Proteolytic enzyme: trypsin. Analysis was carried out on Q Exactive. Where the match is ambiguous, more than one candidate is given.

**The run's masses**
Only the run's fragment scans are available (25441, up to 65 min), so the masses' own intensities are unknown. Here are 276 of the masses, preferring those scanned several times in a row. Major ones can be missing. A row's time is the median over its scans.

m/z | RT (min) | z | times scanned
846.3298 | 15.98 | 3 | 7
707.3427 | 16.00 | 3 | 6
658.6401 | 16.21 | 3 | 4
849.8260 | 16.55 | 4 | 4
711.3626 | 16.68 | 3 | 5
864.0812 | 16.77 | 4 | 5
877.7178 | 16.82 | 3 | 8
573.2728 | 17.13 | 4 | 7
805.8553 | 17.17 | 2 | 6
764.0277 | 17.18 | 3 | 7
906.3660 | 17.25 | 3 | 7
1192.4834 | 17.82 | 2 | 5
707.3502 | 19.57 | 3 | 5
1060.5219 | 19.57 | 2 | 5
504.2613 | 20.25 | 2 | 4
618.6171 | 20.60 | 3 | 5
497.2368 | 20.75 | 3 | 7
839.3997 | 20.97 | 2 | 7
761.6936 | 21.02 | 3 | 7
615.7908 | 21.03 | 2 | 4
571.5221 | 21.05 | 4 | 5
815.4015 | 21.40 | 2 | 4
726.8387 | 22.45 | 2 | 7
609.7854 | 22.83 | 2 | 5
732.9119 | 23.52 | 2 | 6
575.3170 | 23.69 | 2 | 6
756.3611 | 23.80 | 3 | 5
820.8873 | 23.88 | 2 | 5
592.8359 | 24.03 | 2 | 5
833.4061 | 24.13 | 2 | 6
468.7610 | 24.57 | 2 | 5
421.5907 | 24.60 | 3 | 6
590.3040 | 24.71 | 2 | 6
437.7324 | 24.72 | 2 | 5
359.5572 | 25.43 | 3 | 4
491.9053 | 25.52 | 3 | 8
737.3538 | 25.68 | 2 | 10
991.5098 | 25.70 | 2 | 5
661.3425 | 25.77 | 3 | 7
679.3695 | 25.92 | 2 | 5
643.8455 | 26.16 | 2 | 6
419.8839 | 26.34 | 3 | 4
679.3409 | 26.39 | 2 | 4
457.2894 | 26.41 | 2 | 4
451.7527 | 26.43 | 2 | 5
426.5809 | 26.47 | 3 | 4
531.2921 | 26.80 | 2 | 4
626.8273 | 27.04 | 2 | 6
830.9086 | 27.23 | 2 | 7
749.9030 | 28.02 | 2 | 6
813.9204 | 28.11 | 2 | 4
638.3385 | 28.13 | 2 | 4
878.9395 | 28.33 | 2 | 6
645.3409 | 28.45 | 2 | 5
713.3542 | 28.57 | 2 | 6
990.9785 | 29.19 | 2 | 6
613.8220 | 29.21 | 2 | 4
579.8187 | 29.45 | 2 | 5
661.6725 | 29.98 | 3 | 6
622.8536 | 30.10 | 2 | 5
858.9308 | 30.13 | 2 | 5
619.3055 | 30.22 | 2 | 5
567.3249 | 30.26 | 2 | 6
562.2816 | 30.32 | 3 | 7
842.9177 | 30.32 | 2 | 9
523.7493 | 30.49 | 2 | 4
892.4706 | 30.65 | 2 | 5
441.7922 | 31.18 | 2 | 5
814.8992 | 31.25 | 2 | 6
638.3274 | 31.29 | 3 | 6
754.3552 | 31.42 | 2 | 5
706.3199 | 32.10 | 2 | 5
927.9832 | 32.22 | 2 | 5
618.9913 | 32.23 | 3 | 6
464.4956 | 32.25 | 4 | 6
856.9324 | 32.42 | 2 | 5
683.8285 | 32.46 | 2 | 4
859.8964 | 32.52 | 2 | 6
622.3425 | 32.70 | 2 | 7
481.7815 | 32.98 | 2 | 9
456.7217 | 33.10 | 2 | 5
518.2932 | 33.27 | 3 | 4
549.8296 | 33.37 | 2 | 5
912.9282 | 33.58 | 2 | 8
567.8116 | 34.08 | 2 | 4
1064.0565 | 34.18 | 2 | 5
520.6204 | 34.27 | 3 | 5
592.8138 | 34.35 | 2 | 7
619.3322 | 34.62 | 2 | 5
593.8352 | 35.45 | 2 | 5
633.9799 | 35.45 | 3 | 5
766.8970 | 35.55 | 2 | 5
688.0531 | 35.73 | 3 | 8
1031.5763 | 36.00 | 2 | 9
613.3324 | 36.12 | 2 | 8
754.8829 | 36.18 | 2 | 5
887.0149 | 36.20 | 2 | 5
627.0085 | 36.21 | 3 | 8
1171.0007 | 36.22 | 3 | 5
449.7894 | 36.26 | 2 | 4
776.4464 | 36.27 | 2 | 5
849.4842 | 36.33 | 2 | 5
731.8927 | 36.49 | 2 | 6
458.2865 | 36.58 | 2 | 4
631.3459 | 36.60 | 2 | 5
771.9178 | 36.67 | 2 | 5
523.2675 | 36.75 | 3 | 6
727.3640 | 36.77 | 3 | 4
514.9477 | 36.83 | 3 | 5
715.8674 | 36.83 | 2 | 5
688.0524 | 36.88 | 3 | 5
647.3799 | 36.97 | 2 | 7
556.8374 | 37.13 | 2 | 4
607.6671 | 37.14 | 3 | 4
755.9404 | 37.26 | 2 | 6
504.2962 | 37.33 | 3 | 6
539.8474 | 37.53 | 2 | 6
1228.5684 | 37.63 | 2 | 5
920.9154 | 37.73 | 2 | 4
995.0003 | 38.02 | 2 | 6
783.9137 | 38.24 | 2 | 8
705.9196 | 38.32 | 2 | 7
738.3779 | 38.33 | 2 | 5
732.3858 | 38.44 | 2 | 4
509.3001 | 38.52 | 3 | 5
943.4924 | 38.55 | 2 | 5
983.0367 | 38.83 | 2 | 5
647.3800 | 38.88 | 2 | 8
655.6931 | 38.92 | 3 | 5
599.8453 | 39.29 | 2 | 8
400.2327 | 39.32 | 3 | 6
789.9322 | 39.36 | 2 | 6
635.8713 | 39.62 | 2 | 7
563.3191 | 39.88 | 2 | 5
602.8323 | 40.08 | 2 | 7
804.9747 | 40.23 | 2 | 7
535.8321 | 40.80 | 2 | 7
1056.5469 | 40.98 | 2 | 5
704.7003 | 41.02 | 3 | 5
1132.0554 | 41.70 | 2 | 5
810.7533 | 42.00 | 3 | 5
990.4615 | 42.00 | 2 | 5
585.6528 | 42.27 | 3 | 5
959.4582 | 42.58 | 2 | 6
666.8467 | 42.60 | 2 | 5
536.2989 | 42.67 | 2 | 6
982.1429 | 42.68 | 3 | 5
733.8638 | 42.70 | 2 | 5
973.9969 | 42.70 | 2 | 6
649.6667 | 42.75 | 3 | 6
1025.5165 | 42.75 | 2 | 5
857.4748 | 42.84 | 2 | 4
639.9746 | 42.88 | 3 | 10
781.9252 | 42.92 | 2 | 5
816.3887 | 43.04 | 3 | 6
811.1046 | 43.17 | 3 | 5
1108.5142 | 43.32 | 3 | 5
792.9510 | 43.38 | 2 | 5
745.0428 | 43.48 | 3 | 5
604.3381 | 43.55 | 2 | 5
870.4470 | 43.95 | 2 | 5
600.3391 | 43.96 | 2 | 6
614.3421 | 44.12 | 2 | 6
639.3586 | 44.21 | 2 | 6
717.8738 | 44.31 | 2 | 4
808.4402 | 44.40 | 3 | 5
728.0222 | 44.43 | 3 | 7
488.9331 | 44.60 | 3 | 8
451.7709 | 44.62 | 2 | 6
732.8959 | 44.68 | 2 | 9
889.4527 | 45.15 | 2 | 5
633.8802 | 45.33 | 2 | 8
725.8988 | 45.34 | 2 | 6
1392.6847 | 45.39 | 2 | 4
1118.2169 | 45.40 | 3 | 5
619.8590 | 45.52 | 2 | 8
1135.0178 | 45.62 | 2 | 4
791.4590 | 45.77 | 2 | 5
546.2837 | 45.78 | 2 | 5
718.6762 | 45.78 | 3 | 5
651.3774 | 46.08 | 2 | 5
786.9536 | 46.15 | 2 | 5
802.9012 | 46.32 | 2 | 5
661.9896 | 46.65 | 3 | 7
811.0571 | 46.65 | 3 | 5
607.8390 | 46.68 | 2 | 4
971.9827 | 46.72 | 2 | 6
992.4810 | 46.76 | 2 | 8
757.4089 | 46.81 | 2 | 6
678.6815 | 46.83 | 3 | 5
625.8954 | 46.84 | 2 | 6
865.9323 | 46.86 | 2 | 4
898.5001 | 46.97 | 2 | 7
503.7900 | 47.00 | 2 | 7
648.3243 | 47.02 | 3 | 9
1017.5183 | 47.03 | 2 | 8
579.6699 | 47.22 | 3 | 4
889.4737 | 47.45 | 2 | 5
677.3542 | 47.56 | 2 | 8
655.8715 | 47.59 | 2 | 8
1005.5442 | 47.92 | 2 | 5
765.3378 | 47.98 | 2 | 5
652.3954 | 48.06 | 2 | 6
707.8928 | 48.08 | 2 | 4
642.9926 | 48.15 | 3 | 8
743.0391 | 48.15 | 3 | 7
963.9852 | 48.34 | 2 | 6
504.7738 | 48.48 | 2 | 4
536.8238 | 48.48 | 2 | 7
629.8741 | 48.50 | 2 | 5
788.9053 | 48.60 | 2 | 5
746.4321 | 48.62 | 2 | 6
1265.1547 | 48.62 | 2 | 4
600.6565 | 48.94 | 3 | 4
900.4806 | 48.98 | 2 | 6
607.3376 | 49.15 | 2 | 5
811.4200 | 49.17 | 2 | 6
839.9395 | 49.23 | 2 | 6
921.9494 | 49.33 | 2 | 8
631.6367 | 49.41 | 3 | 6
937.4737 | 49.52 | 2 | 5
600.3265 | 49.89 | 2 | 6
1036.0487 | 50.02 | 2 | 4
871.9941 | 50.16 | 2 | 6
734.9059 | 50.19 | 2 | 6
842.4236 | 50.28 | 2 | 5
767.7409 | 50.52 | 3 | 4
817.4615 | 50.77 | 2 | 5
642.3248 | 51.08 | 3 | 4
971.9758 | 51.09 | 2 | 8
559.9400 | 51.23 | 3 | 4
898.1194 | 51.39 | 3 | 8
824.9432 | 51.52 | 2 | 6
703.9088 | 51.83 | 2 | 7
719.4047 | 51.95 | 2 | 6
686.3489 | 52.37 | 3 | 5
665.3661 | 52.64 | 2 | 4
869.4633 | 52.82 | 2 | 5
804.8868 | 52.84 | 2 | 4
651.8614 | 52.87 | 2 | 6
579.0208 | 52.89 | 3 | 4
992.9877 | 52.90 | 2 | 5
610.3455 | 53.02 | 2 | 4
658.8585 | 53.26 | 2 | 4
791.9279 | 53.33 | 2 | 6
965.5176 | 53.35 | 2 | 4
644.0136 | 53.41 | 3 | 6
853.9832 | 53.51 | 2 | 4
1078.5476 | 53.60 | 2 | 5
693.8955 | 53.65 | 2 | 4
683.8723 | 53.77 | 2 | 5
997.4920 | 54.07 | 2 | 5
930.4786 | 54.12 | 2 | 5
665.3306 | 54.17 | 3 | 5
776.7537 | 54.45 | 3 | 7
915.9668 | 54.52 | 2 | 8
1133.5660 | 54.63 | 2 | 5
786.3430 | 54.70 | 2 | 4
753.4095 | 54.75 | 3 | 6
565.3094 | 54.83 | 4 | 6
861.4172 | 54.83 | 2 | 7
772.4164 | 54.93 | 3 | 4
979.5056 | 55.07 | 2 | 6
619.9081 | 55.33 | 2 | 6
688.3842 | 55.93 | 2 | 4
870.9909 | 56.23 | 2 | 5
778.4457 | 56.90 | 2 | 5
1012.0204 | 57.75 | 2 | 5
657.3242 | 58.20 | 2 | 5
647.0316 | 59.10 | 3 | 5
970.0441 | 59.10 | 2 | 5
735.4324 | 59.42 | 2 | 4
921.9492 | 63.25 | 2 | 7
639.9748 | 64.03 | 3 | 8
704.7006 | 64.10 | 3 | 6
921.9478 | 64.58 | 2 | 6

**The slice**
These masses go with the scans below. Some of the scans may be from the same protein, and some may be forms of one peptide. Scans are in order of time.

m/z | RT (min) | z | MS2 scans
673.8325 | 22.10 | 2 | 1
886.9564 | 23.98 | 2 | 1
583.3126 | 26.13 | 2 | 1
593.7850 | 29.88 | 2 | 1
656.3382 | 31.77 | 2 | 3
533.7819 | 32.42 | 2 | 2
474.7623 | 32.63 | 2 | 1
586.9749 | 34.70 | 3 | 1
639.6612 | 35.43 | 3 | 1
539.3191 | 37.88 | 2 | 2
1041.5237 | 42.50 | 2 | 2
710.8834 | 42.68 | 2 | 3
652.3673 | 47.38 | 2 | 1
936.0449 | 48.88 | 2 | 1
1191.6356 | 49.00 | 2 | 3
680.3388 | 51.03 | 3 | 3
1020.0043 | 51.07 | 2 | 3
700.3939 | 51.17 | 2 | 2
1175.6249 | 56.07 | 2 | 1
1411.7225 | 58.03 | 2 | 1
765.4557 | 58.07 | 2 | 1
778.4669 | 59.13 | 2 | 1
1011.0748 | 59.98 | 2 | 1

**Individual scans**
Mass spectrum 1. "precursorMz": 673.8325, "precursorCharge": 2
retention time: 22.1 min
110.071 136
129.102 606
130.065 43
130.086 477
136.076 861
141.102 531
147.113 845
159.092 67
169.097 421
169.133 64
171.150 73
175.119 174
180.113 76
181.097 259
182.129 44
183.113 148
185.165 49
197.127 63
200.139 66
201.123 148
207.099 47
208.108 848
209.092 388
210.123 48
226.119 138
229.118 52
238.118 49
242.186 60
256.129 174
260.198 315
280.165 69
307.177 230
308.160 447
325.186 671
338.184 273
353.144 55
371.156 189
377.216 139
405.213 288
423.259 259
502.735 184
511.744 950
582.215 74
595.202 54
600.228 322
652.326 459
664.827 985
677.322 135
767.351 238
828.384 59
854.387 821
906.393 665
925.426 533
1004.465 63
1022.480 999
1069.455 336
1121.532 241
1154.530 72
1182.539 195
Peptide matches:
#1 QPVPASDGGDYLK	99%
Fragment annotation: y1 147.11, y2 260.20, y3 423.26, y6 652.33, y7 767.35, y8 854.39, y9 925.43, y10 1022.48, y10(2+) 511.74, y11 1121.53, b2 226.12, b3 325.19, y1-H2O 129.10, y1-NH3 130.09, y2-H2O 242.19, y10-H2O 1004.47, y10-H2O(2+) 502.74, b2-H2O 208.11, b2-NH3 209.09, b3-H2O 307.18, b3-NH3 308.16, b4-NH3 405.21, b7-H2O 677.32, b10-H2O 906.39, b11-H2O 1069.46, b12-H2O 1182.54, parent-H2O(2+) 664.83, internal-PA-CO 141.10, internal-PA 169.10, internal-PV-CO 169.13, internal-PV 197.13, internal-PAS-H2O 238.12, internal-PAS 256.13, internal-PASD 371.16, imm. Y 136.08

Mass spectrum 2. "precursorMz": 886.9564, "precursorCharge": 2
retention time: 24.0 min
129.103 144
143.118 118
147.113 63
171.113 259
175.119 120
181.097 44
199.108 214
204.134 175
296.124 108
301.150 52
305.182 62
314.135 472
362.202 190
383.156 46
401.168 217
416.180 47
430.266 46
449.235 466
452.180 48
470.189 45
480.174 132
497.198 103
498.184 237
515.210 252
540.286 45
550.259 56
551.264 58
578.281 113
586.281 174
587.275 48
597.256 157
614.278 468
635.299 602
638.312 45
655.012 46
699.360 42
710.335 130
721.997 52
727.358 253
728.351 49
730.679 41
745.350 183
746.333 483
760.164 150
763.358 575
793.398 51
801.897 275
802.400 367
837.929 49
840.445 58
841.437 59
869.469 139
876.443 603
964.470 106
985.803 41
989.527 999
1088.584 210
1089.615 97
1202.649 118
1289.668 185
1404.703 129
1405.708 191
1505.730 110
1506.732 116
Peptide matches:
#1 VAPTDSNVLIQGESGTGK	99%
Fragment annotation: y1 147.11, y2 204.13, y3 305.18, y4 362.20, y5 449.24, y6 578.28, y7 635.30, y8 763.36, y9 876.44, y10 989.53, y11 1088.58, y12 1202.65, y13 1289.67, y14 1404.70, y15 1505.73, y16(2+) 801.90, b2 171.11, y1-H2O 129.10, y8-H2O 745.35, y8-NH3 746.33, y16-NH3(2+) 793.40, a2 143.12, internal-PT-H2O 181.10, internal-PT 199.11, internal-PTD-H2O 296.12, internal-SNV 301.15, internal-PTD 314.14, internal-PTDS 401.17, internal-DSNV 416.18, internal-PTDSN 515.21, internal-PTDSNV 614.28, y16(2+) 13C 802.40, y14 13C 1405.71, y15 13C 1506.73

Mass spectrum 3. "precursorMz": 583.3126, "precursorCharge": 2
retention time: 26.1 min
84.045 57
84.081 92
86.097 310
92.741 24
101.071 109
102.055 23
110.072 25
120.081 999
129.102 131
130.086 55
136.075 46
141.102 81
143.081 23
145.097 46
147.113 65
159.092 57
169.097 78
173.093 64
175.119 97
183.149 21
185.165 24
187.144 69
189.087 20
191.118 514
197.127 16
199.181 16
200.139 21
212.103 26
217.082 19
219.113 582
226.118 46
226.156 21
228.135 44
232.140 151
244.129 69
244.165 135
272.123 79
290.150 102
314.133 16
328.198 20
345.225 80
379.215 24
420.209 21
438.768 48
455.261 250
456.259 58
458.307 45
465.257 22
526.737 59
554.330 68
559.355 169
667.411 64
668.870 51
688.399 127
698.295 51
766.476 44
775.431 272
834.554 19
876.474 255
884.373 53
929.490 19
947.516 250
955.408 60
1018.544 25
Peptide matches:
#1 FAATSETLIGR	99%
Fragment annotation: y1 175.12, y2 232.14, y3 345.23, y4 458.31, y5 559.36, y6 688.40, y7 775.43, y8 876.47, y9 947.52, y10 1018.54, b2 219.11, b3 290.15, y3-NH3 328.20, y7-H2O(2+) 379.22, y9-H2O(2+) 465.26, a2 191.12, internal-AA 143.08, internal-AT-CO 145.10, internal-AT 173.09, internal-TS 189.09, internal-SE 217.08, internal-AAT-H2O 226.12, internal-AAT 244.13, imm. E-H2O 84.05, imm. L/I 86.10, imm. E 102.06, imm. F 120.08
Probable second peptide in the scan: DGVQVIVPNPK/2 at m/z 583.33, with y1 147.11, y2 244.17, b3 272.12, y4 455.26, y5 554.33, y6 667.41

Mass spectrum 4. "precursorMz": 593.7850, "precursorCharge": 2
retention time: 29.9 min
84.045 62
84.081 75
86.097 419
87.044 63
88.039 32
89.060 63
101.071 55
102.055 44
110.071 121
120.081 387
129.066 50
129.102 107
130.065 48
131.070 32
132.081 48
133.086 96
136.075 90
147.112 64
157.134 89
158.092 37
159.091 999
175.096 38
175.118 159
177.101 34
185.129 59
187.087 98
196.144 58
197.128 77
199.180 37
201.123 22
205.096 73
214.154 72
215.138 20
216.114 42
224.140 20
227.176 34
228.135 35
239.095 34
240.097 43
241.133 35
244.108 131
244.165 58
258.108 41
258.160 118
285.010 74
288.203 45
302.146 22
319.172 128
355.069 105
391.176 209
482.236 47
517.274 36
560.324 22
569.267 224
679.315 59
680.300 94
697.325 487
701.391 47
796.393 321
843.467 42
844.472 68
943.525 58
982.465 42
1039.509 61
Peptide matches:
#1 FGWVQSYGSR	99%
Fragment annotation: y1 175.12, y3 319.17, y4 482.24, y5 569.27, y6 697.33, y7 796.39, y8 982.47, b2 205.10, b3 391.18, y1-NH3 158.09, y3-NH3 302.15, y6-H2O 679.32, y6-NH3 680.30, b2-H2O 187.09, a2 177.10, internal-GW-CO 216.11, internal-VQ 228.14, internal-GW 244.11, imm. Q-NH3 84.05, imm. Q 101.07, imm. F 120.08, imm. Y 136.08, imm. W 159.09

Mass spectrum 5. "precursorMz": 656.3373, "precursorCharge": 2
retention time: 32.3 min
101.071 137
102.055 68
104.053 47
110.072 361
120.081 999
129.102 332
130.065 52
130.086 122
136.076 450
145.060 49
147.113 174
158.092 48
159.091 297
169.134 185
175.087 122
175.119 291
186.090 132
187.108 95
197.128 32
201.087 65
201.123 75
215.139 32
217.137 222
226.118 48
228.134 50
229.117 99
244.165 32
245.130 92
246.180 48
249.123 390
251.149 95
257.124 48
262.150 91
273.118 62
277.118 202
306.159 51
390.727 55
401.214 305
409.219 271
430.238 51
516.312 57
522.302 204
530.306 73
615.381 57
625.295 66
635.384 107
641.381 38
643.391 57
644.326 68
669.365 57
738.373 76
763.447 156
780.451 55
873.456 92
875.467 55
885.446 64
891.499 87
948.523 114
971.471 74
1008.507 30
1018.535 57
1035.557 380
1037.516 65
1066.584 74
Peptide matches:
#1 FESGQQLIFSR	99%
Fragment annotation: y1 175.12, y2 262.15, y3 409.22, y4 522.30, y5 635.38, y6 763.45, y7 891.50, y8 948.52, y9 1035.56, b2 277.12, y1-NH3 158.09, y9-NH3 1018.54, b8-H2O 885.45, a2 249.12, internal-SG 145.06, internal-QQ 257.12, internal-SGQ 273.12, imm. Q 101.07, imm. E 102.06, imm. F 120.08

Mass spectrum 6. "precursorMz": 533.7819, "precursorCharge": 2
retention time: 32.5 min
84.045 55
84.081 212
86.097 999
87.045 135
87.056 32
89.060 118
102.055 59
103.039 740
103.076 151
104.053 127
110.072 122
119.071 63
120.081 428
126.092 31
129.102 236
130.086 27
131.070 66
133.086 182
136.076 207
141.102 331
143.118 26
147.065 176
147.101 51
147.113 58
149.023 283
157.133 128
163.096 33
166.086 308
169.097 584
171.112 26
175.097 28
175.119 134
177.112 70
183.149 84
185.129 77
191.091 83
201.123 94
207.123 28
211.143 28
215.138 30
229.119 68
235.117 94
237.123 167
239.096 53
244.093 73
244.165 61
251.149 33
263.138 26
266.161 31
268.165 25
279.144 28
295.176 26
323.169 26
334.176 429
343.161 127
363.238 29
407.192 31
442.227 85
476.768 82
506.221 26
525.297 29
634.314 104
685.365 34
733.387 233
Peptide matches:
#1 KYN(+0.98)GAVVPAF	95%
Fragment annotation: y1 166.09, y2 237.12, y3 334.18, b3 407.19, b6 634.31, b7 733.39, internal-N(+0.98)GA 244.09, internal-VPA 268.17, internal-N(+0.98)GAV 343.16, imm. K-NH3 84.08, imm. F 120.08, imm. Y 136.08

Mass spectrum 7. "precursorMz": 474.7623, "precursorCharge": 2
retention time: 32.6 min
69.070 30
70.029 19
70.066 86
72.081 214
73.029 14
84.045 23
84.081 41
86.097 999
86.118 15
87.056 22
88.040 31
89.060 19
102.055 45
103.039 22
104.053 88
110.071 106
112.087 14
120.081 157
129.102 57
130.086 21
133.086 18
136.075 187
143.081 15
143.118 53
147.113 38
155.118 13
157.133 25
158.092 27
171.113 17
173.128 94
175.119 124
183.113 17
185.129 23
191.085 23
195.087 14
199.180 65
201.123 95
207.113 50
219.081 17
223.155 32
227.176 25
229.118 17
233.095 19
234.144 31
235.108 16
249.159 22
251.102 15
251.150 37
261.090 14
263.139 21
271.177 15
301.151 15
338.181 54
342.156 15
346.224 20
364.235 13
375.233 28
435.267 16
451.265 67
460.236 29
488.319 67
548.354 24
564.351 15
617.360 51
Peptide matches:
#1 ISMELSLR	80%
#2 anything else	20%
Fragment annotation: y1 175.12, y3 375.23, y4 488.32, y5 617.36, b2 201.12, y1-NH3 158.09, y2-NH3 271.18, b2-H2O 183.11, a2 173.13, internal-SM-CO 191.09, internal-SM 219.08, internal-ME-CO 233.10, internal-ME 261.09, imm. E-H2O 84.05, imm. L/I 86.10, imm. E 102.06, imm. M 104.05, imm. R-NH3 112.09

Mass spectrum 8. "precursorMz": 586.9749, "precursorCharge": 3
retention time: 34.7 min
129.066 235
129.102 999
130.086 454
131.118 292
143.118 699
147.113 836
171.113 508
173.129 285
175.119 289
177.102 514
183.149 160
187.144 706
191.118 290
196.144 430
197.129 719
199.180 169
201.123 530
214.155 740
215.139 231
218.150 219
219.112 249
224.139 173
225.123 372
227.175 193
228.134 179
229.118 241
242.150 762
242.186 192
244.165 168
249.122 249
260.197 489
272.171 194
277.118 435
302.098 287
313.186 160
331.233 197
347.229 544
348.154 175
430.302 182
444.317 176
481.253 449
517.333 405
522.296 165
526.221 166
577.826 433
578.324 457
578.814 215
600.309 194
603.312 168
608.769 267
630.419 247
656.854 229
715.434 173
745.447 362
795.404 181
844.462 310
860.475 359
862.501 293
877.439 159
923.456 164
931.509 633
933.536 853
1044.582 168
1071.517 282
Peptide matches:
#1 VAFELKEDDMHAILK	99%
Fragment annotation: y1 147.11, y2 260.20, y3(2+) 187.14, y4 444.32, y9 1071.52, y10(2+) 600.31, y11(2+) 656.85, y12(3+) 481.25, b2 171.11, y1-H2O 129.10, y1-NH3 130.09, y2-H2O 242.19, a2 143.12, internal-AFE 348.15

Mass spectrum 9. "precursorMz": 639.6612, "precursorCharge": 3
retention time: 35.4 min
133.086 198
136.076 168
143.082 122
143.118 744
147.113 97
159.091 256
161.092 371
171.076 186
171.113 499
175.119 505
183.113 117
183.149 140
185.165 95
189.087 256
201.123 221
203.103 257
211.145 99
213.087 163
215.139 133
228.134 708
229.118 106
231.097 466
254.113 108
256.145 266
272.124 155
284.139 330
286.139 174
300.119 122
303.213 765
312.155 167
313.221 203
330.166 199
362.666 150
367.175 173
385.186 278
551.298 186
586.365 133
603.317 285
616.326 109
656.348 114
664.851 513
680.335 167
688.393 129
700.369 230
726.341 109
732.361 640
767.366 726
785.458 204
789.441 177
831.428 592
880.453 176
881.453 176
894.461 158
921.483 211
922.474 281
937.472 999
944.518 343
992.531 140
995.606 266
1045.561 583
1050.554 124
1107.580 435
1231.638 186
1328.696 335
Peptide matches:
#1 TSTEVAPWTLVEANDKR	99%
Fragment annotation: y1 175.12, y2 303.21, y5 603.32, y6 732.36, y7 831.43, y8 944.52, y9 1045.56, y10 1231.64, y10(2+) 616.33, y11 1328.70, y11(2+) 664.85, y12(2+) 700.37, b2 189.09, b2-H2O 171.08, b3-H2O 272.12, a2 161.09, internal-TEV-H2O 312.16, internal-TEV 330.17, internal-PWT-H2O 367.18, internal-PWT 385.19, imm. W 159.09
Probable second peptide in the scan: AVGLGLSETFGAR/2 at m/z 639.35, with b2 171.11, b3 228.13, y6 680.34, y7 767.37, y8 880.45, y9 937.47, y10 1050.55, y11 1107.58

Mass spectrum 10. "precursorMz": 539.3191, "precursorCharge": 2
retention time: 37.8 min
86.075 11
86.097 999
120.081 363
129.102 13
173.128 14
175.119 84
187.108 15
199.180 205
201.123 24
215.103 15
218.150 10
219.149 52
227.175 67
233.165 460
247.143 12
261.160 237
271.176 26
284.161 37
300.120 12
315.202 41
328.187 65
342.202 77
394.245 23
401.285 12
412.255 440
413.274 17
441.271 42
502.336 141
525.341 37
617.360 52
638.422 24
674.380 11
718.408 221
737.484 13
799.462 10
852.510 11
Peptide matches:
#1 IFVTDTILR	99%
Fragment annotation: y1 175.12, y3 401.29, y4 502.34, y5 617.36, y6 718.41, b2 261.16, y2-NH3 271.18, y7-H2O 799.46, a2 233.17, internal-VT-CO 173.13, internal-VT 201.12, internal-FV-CO 219.15, internal-FV 247.14, imm. L/I 86.10, imm. F 120.08
Probable second peptide in the scan: ILDVLIPPAK/2 at m/z 539.85, with y2 218.15, b2 227.18, y3 315.20, b3 342.20, y4 412.26, b4 441.27, y5 525.34, y6 638.42

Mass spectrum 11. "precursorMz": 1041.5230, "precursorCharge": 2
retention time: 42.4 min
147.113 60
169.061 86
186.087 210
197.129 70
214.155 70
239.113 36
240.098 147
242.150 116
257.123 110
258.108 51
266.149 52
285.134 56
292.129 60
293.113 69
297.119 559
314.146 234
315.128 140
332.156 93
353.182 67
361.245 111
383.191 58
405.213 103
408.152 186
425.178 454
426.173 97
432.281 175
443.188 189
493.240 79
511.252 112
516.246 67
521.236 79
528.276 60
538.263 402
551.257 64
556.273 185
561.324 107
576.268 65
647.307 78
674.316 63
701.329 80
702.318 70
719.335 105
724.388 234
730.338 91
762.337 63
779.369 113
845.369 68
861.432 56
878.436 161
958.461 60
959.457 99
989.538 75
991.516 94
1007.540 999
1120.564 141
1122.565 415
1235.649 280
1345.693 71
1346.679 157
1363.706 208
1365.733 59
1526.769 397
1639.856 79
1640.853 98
Peptide matches:
#1 EGQQLYQIDPSVYEATLK	99%
Fragment annotation: y1 147.11, y3 361.25, y4 432.28, y5 561.32, y6 724.39, y9 1007.54, y10 1122.57, y11 1235.65, y12 1363.71, y13 1526.77, y14 1639.86, b3 315.13, b4 443.19, b5 556.27, b6 719.34, y9-H2O 989.54, y12-H2O 1345.69, y12-NH3 1346.68, b2-H2O 169.06, b3-H2O 297.12, b4-H2O 425.18, b5-H2O 538.26, b6-H2O 701.33, a5 528.28, internal-GQ 186.09, internal-QL-CO 214.16, internal-QL 242.15, internal-QQ 257.12, internal-YQ 292.13, internal-YE 293.11, internal-GQQ 314.15, internal-QLY 405.21, internal-PSVYE 576.27, internal-PSVYEA 647.31, y14 13C 1640.85

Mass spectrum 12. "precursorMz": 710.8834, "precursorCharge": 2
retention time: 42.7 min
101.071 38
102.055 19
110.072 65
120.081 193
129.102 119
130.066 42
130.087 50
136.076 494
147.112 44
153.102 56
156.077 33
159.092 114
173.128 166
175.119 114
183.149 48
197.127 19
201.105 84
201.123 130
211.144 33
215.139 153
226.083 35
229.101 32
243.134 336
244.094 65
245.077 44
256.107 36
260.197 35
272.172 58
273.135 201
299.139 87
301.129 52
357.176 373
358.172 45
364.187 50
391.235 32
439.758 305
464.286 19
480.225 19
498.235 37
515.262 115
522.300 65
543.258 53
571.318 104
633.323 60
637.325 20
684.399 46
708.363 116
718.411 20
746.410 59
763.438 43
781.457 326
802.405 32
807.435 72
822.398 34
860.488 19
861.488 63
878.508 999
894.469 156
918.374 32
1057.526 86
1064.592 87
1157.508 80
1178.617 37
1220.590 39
Peptide matches:
#1 LENWPPLGLERP	99%
Fragment annotation: y2 272.17, y5 571.32, y6 684.40, y7 781.46, y7(2+) 391.24, y8 878.51, y8(2+) 439.76, y9 1064.59, b2 243.13, b3 357.18, b4 543.26, y7-H2O 763.44, y8-NH3 861.49, a2 215.14, a4 515.26, internal-PL-CO 183.15, internal-PL 211.14, internal-EN-H2O 226.08, internal-EN 244.09, internal-NW-CO 273.14, internal-NW 301.13, imm. E 102.06, imm. W 159.09

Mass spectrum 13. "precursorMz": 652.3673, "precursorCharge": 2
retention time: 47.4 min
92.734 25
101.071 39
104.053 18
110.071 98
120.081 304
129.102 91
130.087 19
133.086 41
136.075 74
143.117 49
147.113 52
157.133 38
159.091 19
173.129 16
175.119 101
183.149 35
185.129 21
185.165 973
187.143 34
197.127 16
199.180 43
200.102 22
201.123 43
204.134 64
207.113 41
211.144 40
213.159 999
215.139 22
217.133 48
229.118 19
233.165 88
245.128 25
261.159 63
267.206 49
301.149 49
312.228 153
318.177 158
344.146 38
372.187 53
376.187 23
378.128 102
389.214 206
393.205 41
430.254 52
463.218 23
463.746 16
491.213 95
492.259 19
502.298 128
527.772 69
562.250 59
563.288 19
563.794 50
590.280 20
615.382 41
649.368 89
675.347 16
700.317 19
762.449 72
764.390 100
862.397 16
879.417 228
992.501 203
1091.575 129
Peptide matches:
#1 VLVIDDFLANGK	99%
Fragment annotation: y1 147.11, y2 204.13, y3 318.18, y4 389.21, y5 502.30, y6 649.37, y7 764.39, y8 879.42, y9 992.50, y10 1091.58, b2 213.16, b3 312.23, y1-H2O 129.10, y1-NH3 130.09, y3-NH3 301.15, y4-NH3 372.19, y8-NH3 862.40, a2 185.17, internal-LA-CO 157.13, internal-LA 185.13, internal-ID-CO 201.12, internal-ID 229.12, internal-FL-CO 233.17, internal-FL 261.16, internal-IDD 344.15, internal-DFL 376.19, internal-DDF 378.13, internal-IDDF 491.21, imm. F 120.08

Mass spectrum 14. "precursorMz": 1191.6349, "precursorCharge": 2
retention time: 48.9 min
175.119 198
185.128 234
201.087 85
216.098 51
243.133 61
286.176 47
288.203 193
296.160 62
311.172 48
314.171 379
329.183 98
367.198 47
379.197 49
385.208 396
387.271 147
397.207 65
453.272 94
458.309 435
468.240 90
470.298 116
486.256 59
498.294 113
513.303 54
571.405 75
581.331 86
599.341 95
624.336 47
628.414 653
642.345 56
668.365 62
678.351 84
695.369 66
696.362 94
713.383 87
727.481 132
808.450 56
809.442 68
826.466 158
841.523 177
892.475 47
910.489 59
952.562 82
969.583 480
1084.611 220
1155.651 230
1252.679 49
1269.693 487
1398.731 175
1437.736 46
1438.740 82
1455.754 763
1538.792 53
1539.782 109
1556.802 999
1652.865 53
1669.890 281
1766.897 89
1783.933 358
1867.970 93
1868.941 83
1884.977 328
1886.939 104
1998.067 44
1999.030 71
Peptide matches: unknown

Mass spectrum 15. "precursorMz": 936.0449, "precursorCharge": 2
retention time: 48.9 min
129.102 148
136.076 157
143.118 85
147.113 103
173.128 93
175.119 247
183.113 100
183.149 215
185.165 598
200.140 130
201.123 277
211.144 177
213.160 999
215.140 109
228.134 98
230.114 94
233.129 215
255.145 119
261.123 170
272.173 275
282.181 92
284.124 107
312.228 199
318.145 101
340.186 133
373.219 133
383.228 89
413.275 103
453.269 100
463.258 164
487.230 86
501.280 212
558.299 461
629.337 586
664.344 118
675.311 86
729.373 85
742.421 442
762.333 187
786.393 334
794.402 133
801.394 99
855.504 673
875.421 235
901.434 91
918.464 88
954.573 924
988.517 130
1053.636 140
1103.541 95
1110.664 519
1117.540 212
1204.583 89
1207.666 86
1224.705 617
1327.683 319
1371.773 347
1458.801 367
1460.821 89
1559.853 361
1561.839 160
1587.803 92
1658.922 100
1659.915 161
Peptide matches:
#1 IVVTSFNGVVLLAGQTPR	99%
Fragment annotation: y1 175.12, y2 272.17, y3 373.22, y4 501.28, y5 558.30, y6 629.34, y7 742.42, y8 855.50, y9 954.57, y10 1053.64, y11 1110.66, y12 1224.71, y13 1371.77, y14 1458.80, y15 1559.85, y16 1658.92, b2 213.16, b3 312.23, b4 413.28, y2-NH3 255.15, a2 185.17, internal-VT-CO 173.13, internal-VT-H2O 183.11, internal-VT 201.12, internal-QT 230.11, y16 13C 1659.92

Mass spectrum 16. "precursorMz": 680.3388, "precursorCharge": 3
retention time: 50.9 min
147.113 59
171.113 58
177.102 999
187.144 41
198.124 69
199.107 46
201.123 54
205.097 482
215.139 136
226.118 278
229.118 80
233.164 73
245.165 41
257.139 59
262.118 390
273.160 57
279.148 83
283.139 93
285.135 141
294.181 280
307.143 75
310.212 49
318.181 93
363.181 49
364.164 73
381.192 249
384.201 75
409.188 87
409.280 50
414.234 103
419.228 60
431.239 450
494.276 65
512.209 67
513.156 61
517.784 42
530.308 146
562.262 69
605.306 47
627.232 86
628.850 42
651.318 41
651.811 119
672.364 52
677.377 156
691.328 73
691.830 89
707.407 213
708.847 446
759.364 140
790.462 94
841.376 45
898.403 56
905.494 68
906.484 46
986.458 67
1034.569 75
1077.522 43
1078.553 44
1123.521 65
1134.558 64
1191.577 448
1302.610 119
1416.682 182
Peptide matches:
#1 GFGFITPQGGGDDLFVHFK	99%
Fragment annotation: y1 147.11, y2 294.18, y3 431.24, y4 530.31, y5 677.38, y6 790.46, y7 905.49, y10 1134.56, y11 1191.58, y13 1416.68, y13(2+) 708.85, y14(2+) 759.36, b2 205.10, b3 262.12, b4 409.19, y12-NH3 1302.61, y12-H2O(2+) 651.32, y12-NH3(2+) 651.81, b6-H2O 605.31, a2 177.10, a4 381.19, internal-TP-CO 171.11, internal-IT-CO 187.14, internal-PQ-CO 198.12, internal-TP 199.11, internal-DL-CO 201.12, internal-IT 215.14, internal-PQ 226.12, internal-DL 229.12, internal-HF-CO 257.14, internal-PQG 283.14, internal-HF 285.14, internal-GFI 318.18, internal-FVH 384.20, internal-GFIT 419.23, internal-PQGGGD 512.21

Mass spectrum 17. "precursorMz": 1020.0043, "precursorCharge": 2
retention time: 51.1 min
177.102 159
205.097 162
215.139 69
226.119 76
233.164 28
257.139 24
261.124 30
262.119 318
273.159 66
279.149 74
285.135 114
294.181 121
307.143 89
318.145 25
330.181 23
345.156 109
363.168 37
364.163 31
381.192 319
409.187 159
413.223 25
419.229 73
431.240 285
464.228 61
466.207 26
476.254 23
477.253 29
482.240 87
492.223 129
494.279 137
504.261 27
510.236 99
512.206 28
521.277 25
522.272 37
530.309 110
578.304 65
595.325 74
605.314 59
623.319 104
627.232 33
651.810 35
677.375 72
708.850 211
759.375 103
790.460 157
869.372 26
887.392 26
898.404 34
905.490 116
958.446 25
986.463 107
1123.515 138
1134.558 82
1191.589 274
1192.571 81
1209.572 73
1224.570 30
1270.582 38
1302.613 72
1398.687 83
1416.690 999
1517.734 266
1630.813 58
Same neutral mass as scan 16, in a different charge state and at about the same time. The peaks in common include that scan's y5, y6, y7, y10, y11, y13, y13(2+) and y14(2+).
Peptide matches:
#1 GFGFITPQGGGDDLFVHFK	99%
Fragment annotation: y2 294.18, y3 431.24, y4 530.31, y5 677.38, y6 790.46, y7 905.49, y10 1134.56, y11 1191.59, y13 1416.69, y13(2+) 708.85, y14 1517.73, y14(2+) 759.38, y15 1630.81, b2 205.10, b3 262.12, b4 409.19, b5 522.27, b6 623.32, y12-NH3 1302.61, y12-NH3(2+) 651.81, y13-H2O 1398.69, b5-H2O 504.26, b6-H2O 605.31, a2 177.10, a4 381.19, a5 494.28, a6 595.33, internal-IT 215.14, internal-PQ 226.12, internal-HF-CO 257.14, internal-HF 285.14, internal-GFIT 419.23

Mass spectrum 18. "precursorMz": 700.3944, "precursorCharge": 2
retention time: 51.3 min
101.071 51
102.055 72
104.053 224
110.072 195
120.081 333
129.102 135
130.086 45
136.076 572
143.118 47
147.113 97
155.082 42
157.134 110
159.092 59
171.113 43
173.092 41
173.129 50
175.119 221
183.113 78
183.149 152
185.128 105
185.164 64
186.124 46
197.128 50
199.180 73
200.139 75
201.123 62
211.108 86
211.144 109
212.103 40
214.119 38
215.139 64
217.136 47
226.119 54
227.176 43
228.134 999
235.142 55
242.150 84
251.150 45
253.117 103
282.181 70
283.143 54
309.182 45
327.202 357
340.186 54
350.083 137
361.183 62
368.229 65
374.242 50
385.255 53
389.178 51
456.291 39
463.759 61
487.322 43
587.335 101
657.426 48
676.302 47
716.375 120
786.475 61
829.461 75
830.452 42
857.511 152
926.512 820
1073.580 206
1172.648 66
Peptide matches:
#1 LNVFPIEMAPLR	99%
Fragment annotation: y1 175.12, y3 385.26, y4 456.29, y5 587.34, y6 716.38, y7 829.46, y8 926.51, y8(2+) 463.76, y9 1073.58, y10 1172.65, b2 228.13, b3 327.20, y3-NH3 368.23, b2-NH3 211.11, a2 200.14, internal-PI-CO 183.15, internal-NV-CO 186.12, internal-PI 211.14, internal-NV 214.12, internal-APL 282.18, internal-PIE 340.19, imm. E 102.06, imm. M 104.05, imm. F 120.08

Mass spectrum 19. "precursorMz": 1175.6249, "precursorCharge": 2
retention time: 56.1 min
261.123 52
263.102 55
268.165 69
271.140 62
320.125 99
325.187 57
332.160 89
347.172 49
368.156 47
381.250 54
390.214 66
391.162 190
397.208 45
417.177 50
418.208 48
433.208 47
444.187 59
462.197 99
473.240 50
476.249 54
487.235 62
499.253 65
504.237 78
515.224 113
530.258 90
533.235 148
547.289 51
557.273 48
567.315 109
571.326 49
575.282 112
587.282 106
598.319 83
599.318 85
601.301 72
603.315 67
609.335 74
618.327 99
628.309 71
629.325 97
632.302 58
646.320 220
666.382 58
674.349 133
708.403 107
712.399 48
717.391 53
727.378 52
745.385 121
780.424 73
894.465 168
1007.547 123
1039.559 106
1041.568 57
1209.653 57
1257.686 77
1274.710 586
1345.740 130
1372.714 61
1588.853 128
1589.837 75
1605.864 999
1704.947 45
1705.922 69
Peptide matches:
#1 AAAGFDLVPYAPGIINNVGLYSK	99%
Fragment annotation: y3 397.21, y5 567.32, y6 666.38, y7 780.42, y8 894.47, y9 1007.55, y12 1274.71, y13 1345.74, y15 1605.86, b4 271.14, b5 418.21, b6 533.24, b7 646.32, b8 745.39, y12-NH3 1257.69, b6-H2O 515.22, b7-H2O 628.31, b8-H2O 727.38, a5 390.21, a7 618.33, a8 717.39, internal-PY 261.12, internal-FD 263.10, internal-PGI 268.17, internal-GFD 320.13, internal-PYA 332.16, internal-AAGF 347.17, internal-PGII 381.25, internal-AGFD 391.16, internal-GFDL 433.21, internal-PYAPGI 599.32, internal-PGIINN 609.34

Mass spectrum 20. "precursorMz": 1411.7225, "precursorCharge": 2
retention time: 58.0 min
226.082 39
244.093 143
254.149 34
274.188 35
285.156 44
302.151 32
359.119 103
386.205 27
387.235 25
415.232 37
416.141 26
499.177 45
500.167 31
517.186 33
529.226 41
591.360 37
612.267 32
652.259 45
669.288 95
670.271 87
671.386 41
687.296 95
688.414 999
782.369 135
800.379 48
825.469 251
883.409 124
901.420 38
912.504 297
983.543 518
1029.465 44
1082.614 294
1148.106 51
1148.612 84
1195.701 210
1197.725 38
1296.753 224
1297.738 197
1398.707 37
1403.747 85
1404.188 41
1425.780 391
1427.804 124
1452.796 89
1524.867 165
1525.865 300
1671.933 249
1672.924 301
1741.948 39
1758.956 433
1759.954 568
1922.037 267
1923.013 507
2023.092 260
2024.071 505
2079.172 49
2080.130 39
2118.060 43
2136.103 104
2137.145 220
Peptide matches:
#1 AVNEDGTLTYSFVETLVASHPGFIVR	99%
Fragment annotation: y2 274.19, y5 591.36, y6 688.41, y7 825.47, y8 912.50, y9 983.54, y10 1082.61, y11 1195.70, y12 1296.75, y13 1425.78, y14 1524.87, y15 1671.93, y16 1758.96, y17 1922.04, y18 2023.09, b3 285.16, b5 529.23, b7 687.30, b8 800.38, b9 901.42, y6-NH3 671.39, y16-NH3 1741.95, b7-H2O 669.29, b7-NH3 670.27, b8-H2O 782.37, b9-H2O 883.41, internal-NE-H2O 226.08, internal-NE 244.09, internal-PGF 302.15, internal-NED 359.12, internal-PGFI 415.23, internal-NEDG 416.14, y14 13C 1525.87, y15 13C 1672.92, y16 13C 1759.95

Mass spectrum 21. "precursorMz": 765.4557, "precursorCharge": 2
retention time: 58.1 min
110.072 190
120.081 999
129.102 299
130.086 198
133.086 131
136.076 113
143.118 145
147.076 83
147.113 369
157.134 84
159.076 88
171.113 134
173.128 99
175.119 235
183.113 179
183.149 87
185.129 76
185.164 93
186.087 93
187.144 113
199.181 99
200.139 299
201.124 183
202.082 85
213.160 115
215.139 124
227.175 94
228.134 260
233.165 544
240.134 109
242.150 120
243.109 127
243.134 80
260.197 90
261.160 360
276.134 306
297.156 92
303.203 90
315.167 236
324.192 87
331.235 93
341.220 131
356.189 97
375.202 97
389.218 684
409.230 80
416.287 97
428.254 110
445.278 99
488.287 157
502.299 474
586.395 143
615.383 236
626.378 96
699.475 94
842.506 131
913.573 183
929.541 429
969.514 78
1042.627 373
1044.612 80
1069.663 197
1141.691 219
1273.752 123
Peptide matches:
#1 LFQVLSNLIGNAIK	99%
Fragment annotation: y1 147.11, y2 260.20, y3 331.24, y4 445.28, y5 502.30, y6 615.38, y8 842.51, y9 929.54, y10 1042.63, y11 1141.69, b2 261.16, b3 389.22, b4 488.29, y1-H2O 129.10, y1-NH3 130.09, y4-NH3 428.25, y12-H2O(2+) 626.38, a2 233.17, internal-IG-CO 143.12, internal-AI-CO 157.13, internal-IG 171.11, internal-LS-CO 173.13, internal-LS-H2O 183.11, internal-AI 185.13, internal-VL-CO 185.16, internal-NA 186.09, internal-LI-CO 199.18, internal-QV-CO 200.14, internal-LS 201.12, internal-SN 202.08, internal-VL 213.16, internal-LI 227.18, internal-QV 228.13, internal-GNA 243.11, internal-FQ 276.13, internal-LSN-H2O 297.16, internal-LSN 315.17, internal-QVL 341.22, internal-FQV 375.20, imm. F 120.08

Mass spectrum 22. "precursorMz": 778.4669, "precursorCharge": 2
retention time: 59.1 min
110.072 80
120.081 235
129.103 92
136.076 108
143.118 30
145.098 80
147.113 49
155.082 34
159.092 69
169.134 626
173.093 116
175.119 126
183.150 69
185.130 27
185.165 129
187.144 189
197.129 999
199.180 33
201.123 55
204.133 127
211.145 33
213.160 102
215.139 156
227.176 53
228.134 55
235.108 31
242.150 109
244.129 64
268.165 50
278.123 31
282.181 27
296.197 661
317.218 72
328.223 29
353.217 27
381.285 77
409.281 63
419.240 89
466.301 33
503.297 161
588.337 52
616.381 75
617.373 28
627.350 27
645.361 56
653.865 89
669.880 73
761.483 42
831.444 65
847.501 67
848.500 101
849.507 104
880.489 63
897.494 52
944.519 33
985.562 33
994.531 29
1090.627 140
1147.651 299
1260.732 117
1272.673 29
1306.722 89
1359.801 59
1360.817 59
Peptide matches:
#1 PVVIGPLTYLWLGK	99%
Fragment annotation: y1 147.11, y2 204.13, y3 317.22, y4 503.30, y5 616.38, y7 880.49, y9 1090.63, y10 1147.65, y11 1260.73, y12 1359.80, b2 197.13, b3 296.20, b4 409.28, b5 466.30, y1-H2O 129.10, a2 169.13, a4 381.29, internal-GP 155.08, internal-PL-CO 183.15, internal-VI-CO 185.17, internal-LT-CO 187.14, internal-PL 211.15, internal-VI 213.16, internal-LT 215.14, internal-IGP 268.17, internal-PLTYL 588.34, imm. Y 136.08, imm. W 159.09

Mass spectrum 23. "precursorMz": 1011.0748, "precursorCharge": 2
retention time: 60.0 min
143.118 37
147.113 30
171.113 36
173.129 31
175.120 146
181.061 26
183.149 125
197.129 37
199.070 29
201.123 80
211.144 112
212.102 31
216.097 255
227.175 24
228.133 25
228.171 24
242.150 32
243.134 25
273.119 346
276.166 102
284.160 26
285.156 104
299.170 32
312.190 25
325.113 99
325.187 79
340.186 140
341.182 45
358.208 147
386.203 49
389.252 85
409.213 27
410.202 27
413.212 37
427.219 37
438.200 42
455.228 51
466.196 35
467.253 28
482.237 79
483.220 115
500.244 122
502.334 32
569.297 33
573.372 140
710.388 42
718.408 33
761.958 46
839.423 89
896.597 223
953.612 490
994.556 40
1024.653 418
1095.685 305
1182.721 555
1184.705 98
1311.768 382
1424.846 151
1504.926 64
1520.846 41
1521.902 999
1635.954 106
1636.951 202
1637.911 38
Peptide matches:
#1 SQGLNPLESAAGPLLALLTR	99%
Fragment annotation: y1 175.12, y2 276.17, y3 389.25, y4 502.33, y5 573.37, y8 896.60, y9 953.61, y10 1024.65, y11 1095.69, y12 1182.72, y13 1311.77, y14 1424.85, y15 1521.90, y16 1635.95, b2 216.10, b3 273.12, b4 386.20, b5 500.24, b7 710.39, b8 839.42, b2-NH3 199.07, b5-H2O 482.24, b5-NH3 483.22, a4 358.21, internal-GL-CO 143.12, internal-GL 171.11, internal-PL-CO 183.15, internal-PL 211.14, internal-NP 212.10, internal-LL 227.18, internal-LN 228.13, internal-LE 243.13, internal-GLN 285.16, internal-QGL 299.17, internal-LNP 325.19, internal-PLE 340.19, internal-QGLN 413.21, internal-PLES 427.22, internal-PLESAA 569.30, y16 13C 1636.95

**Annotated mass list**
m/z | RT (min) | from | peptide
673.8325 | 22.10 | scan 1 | QPVPASDGGDYLK
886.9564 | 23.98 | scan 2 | VAPTDSNVLIQGESGTGK
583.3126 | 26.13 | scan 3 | FAATSETLIGR
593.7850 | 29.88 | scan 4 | FGWVQSYGSR
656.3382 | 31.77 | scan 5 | FESGQQLIFSR
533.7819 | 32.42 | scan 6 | KYN(+0.98)GAVVPAF
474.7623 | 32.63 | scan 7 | ISMELSLR (uncertain)
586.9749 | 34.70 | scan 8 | VAFELKEDDMHAILK
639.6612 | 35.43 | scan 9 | TSTEVAPWTLVEANDKR
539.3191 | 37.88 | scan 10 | IFVTDTILR
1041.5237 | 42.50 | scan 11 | EGQQLYQIDPSVYEATLK
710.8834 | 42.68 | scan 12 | LENWPPLGLERP
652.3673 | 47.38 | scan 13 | VLVIDDFLANGK
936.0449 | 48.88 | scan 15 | IVVTSFNGVVLLAGQTPR
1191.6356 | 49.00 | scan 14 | unknown
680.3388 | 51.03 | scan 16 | GFGFITPQGGGDDLFVHFK
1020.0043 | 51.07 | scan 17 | GFGFITPQGGGDDLFVHFK
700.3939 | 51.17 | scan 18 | LNVFPIEMAPLR
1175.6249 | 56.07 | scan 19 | AAAGFDLVPYAPGIINNVGLYSK
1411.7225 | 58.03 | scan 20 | AVNEDGTLTYSFVETLVASHPGFIVR
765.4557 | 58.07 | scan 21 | LFQVLSNLIGNAIK
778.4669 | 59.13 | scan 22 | PVVIGPLTYLWLGK
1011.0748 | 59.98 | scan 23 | SQGLNPLESAAGPLLALLTR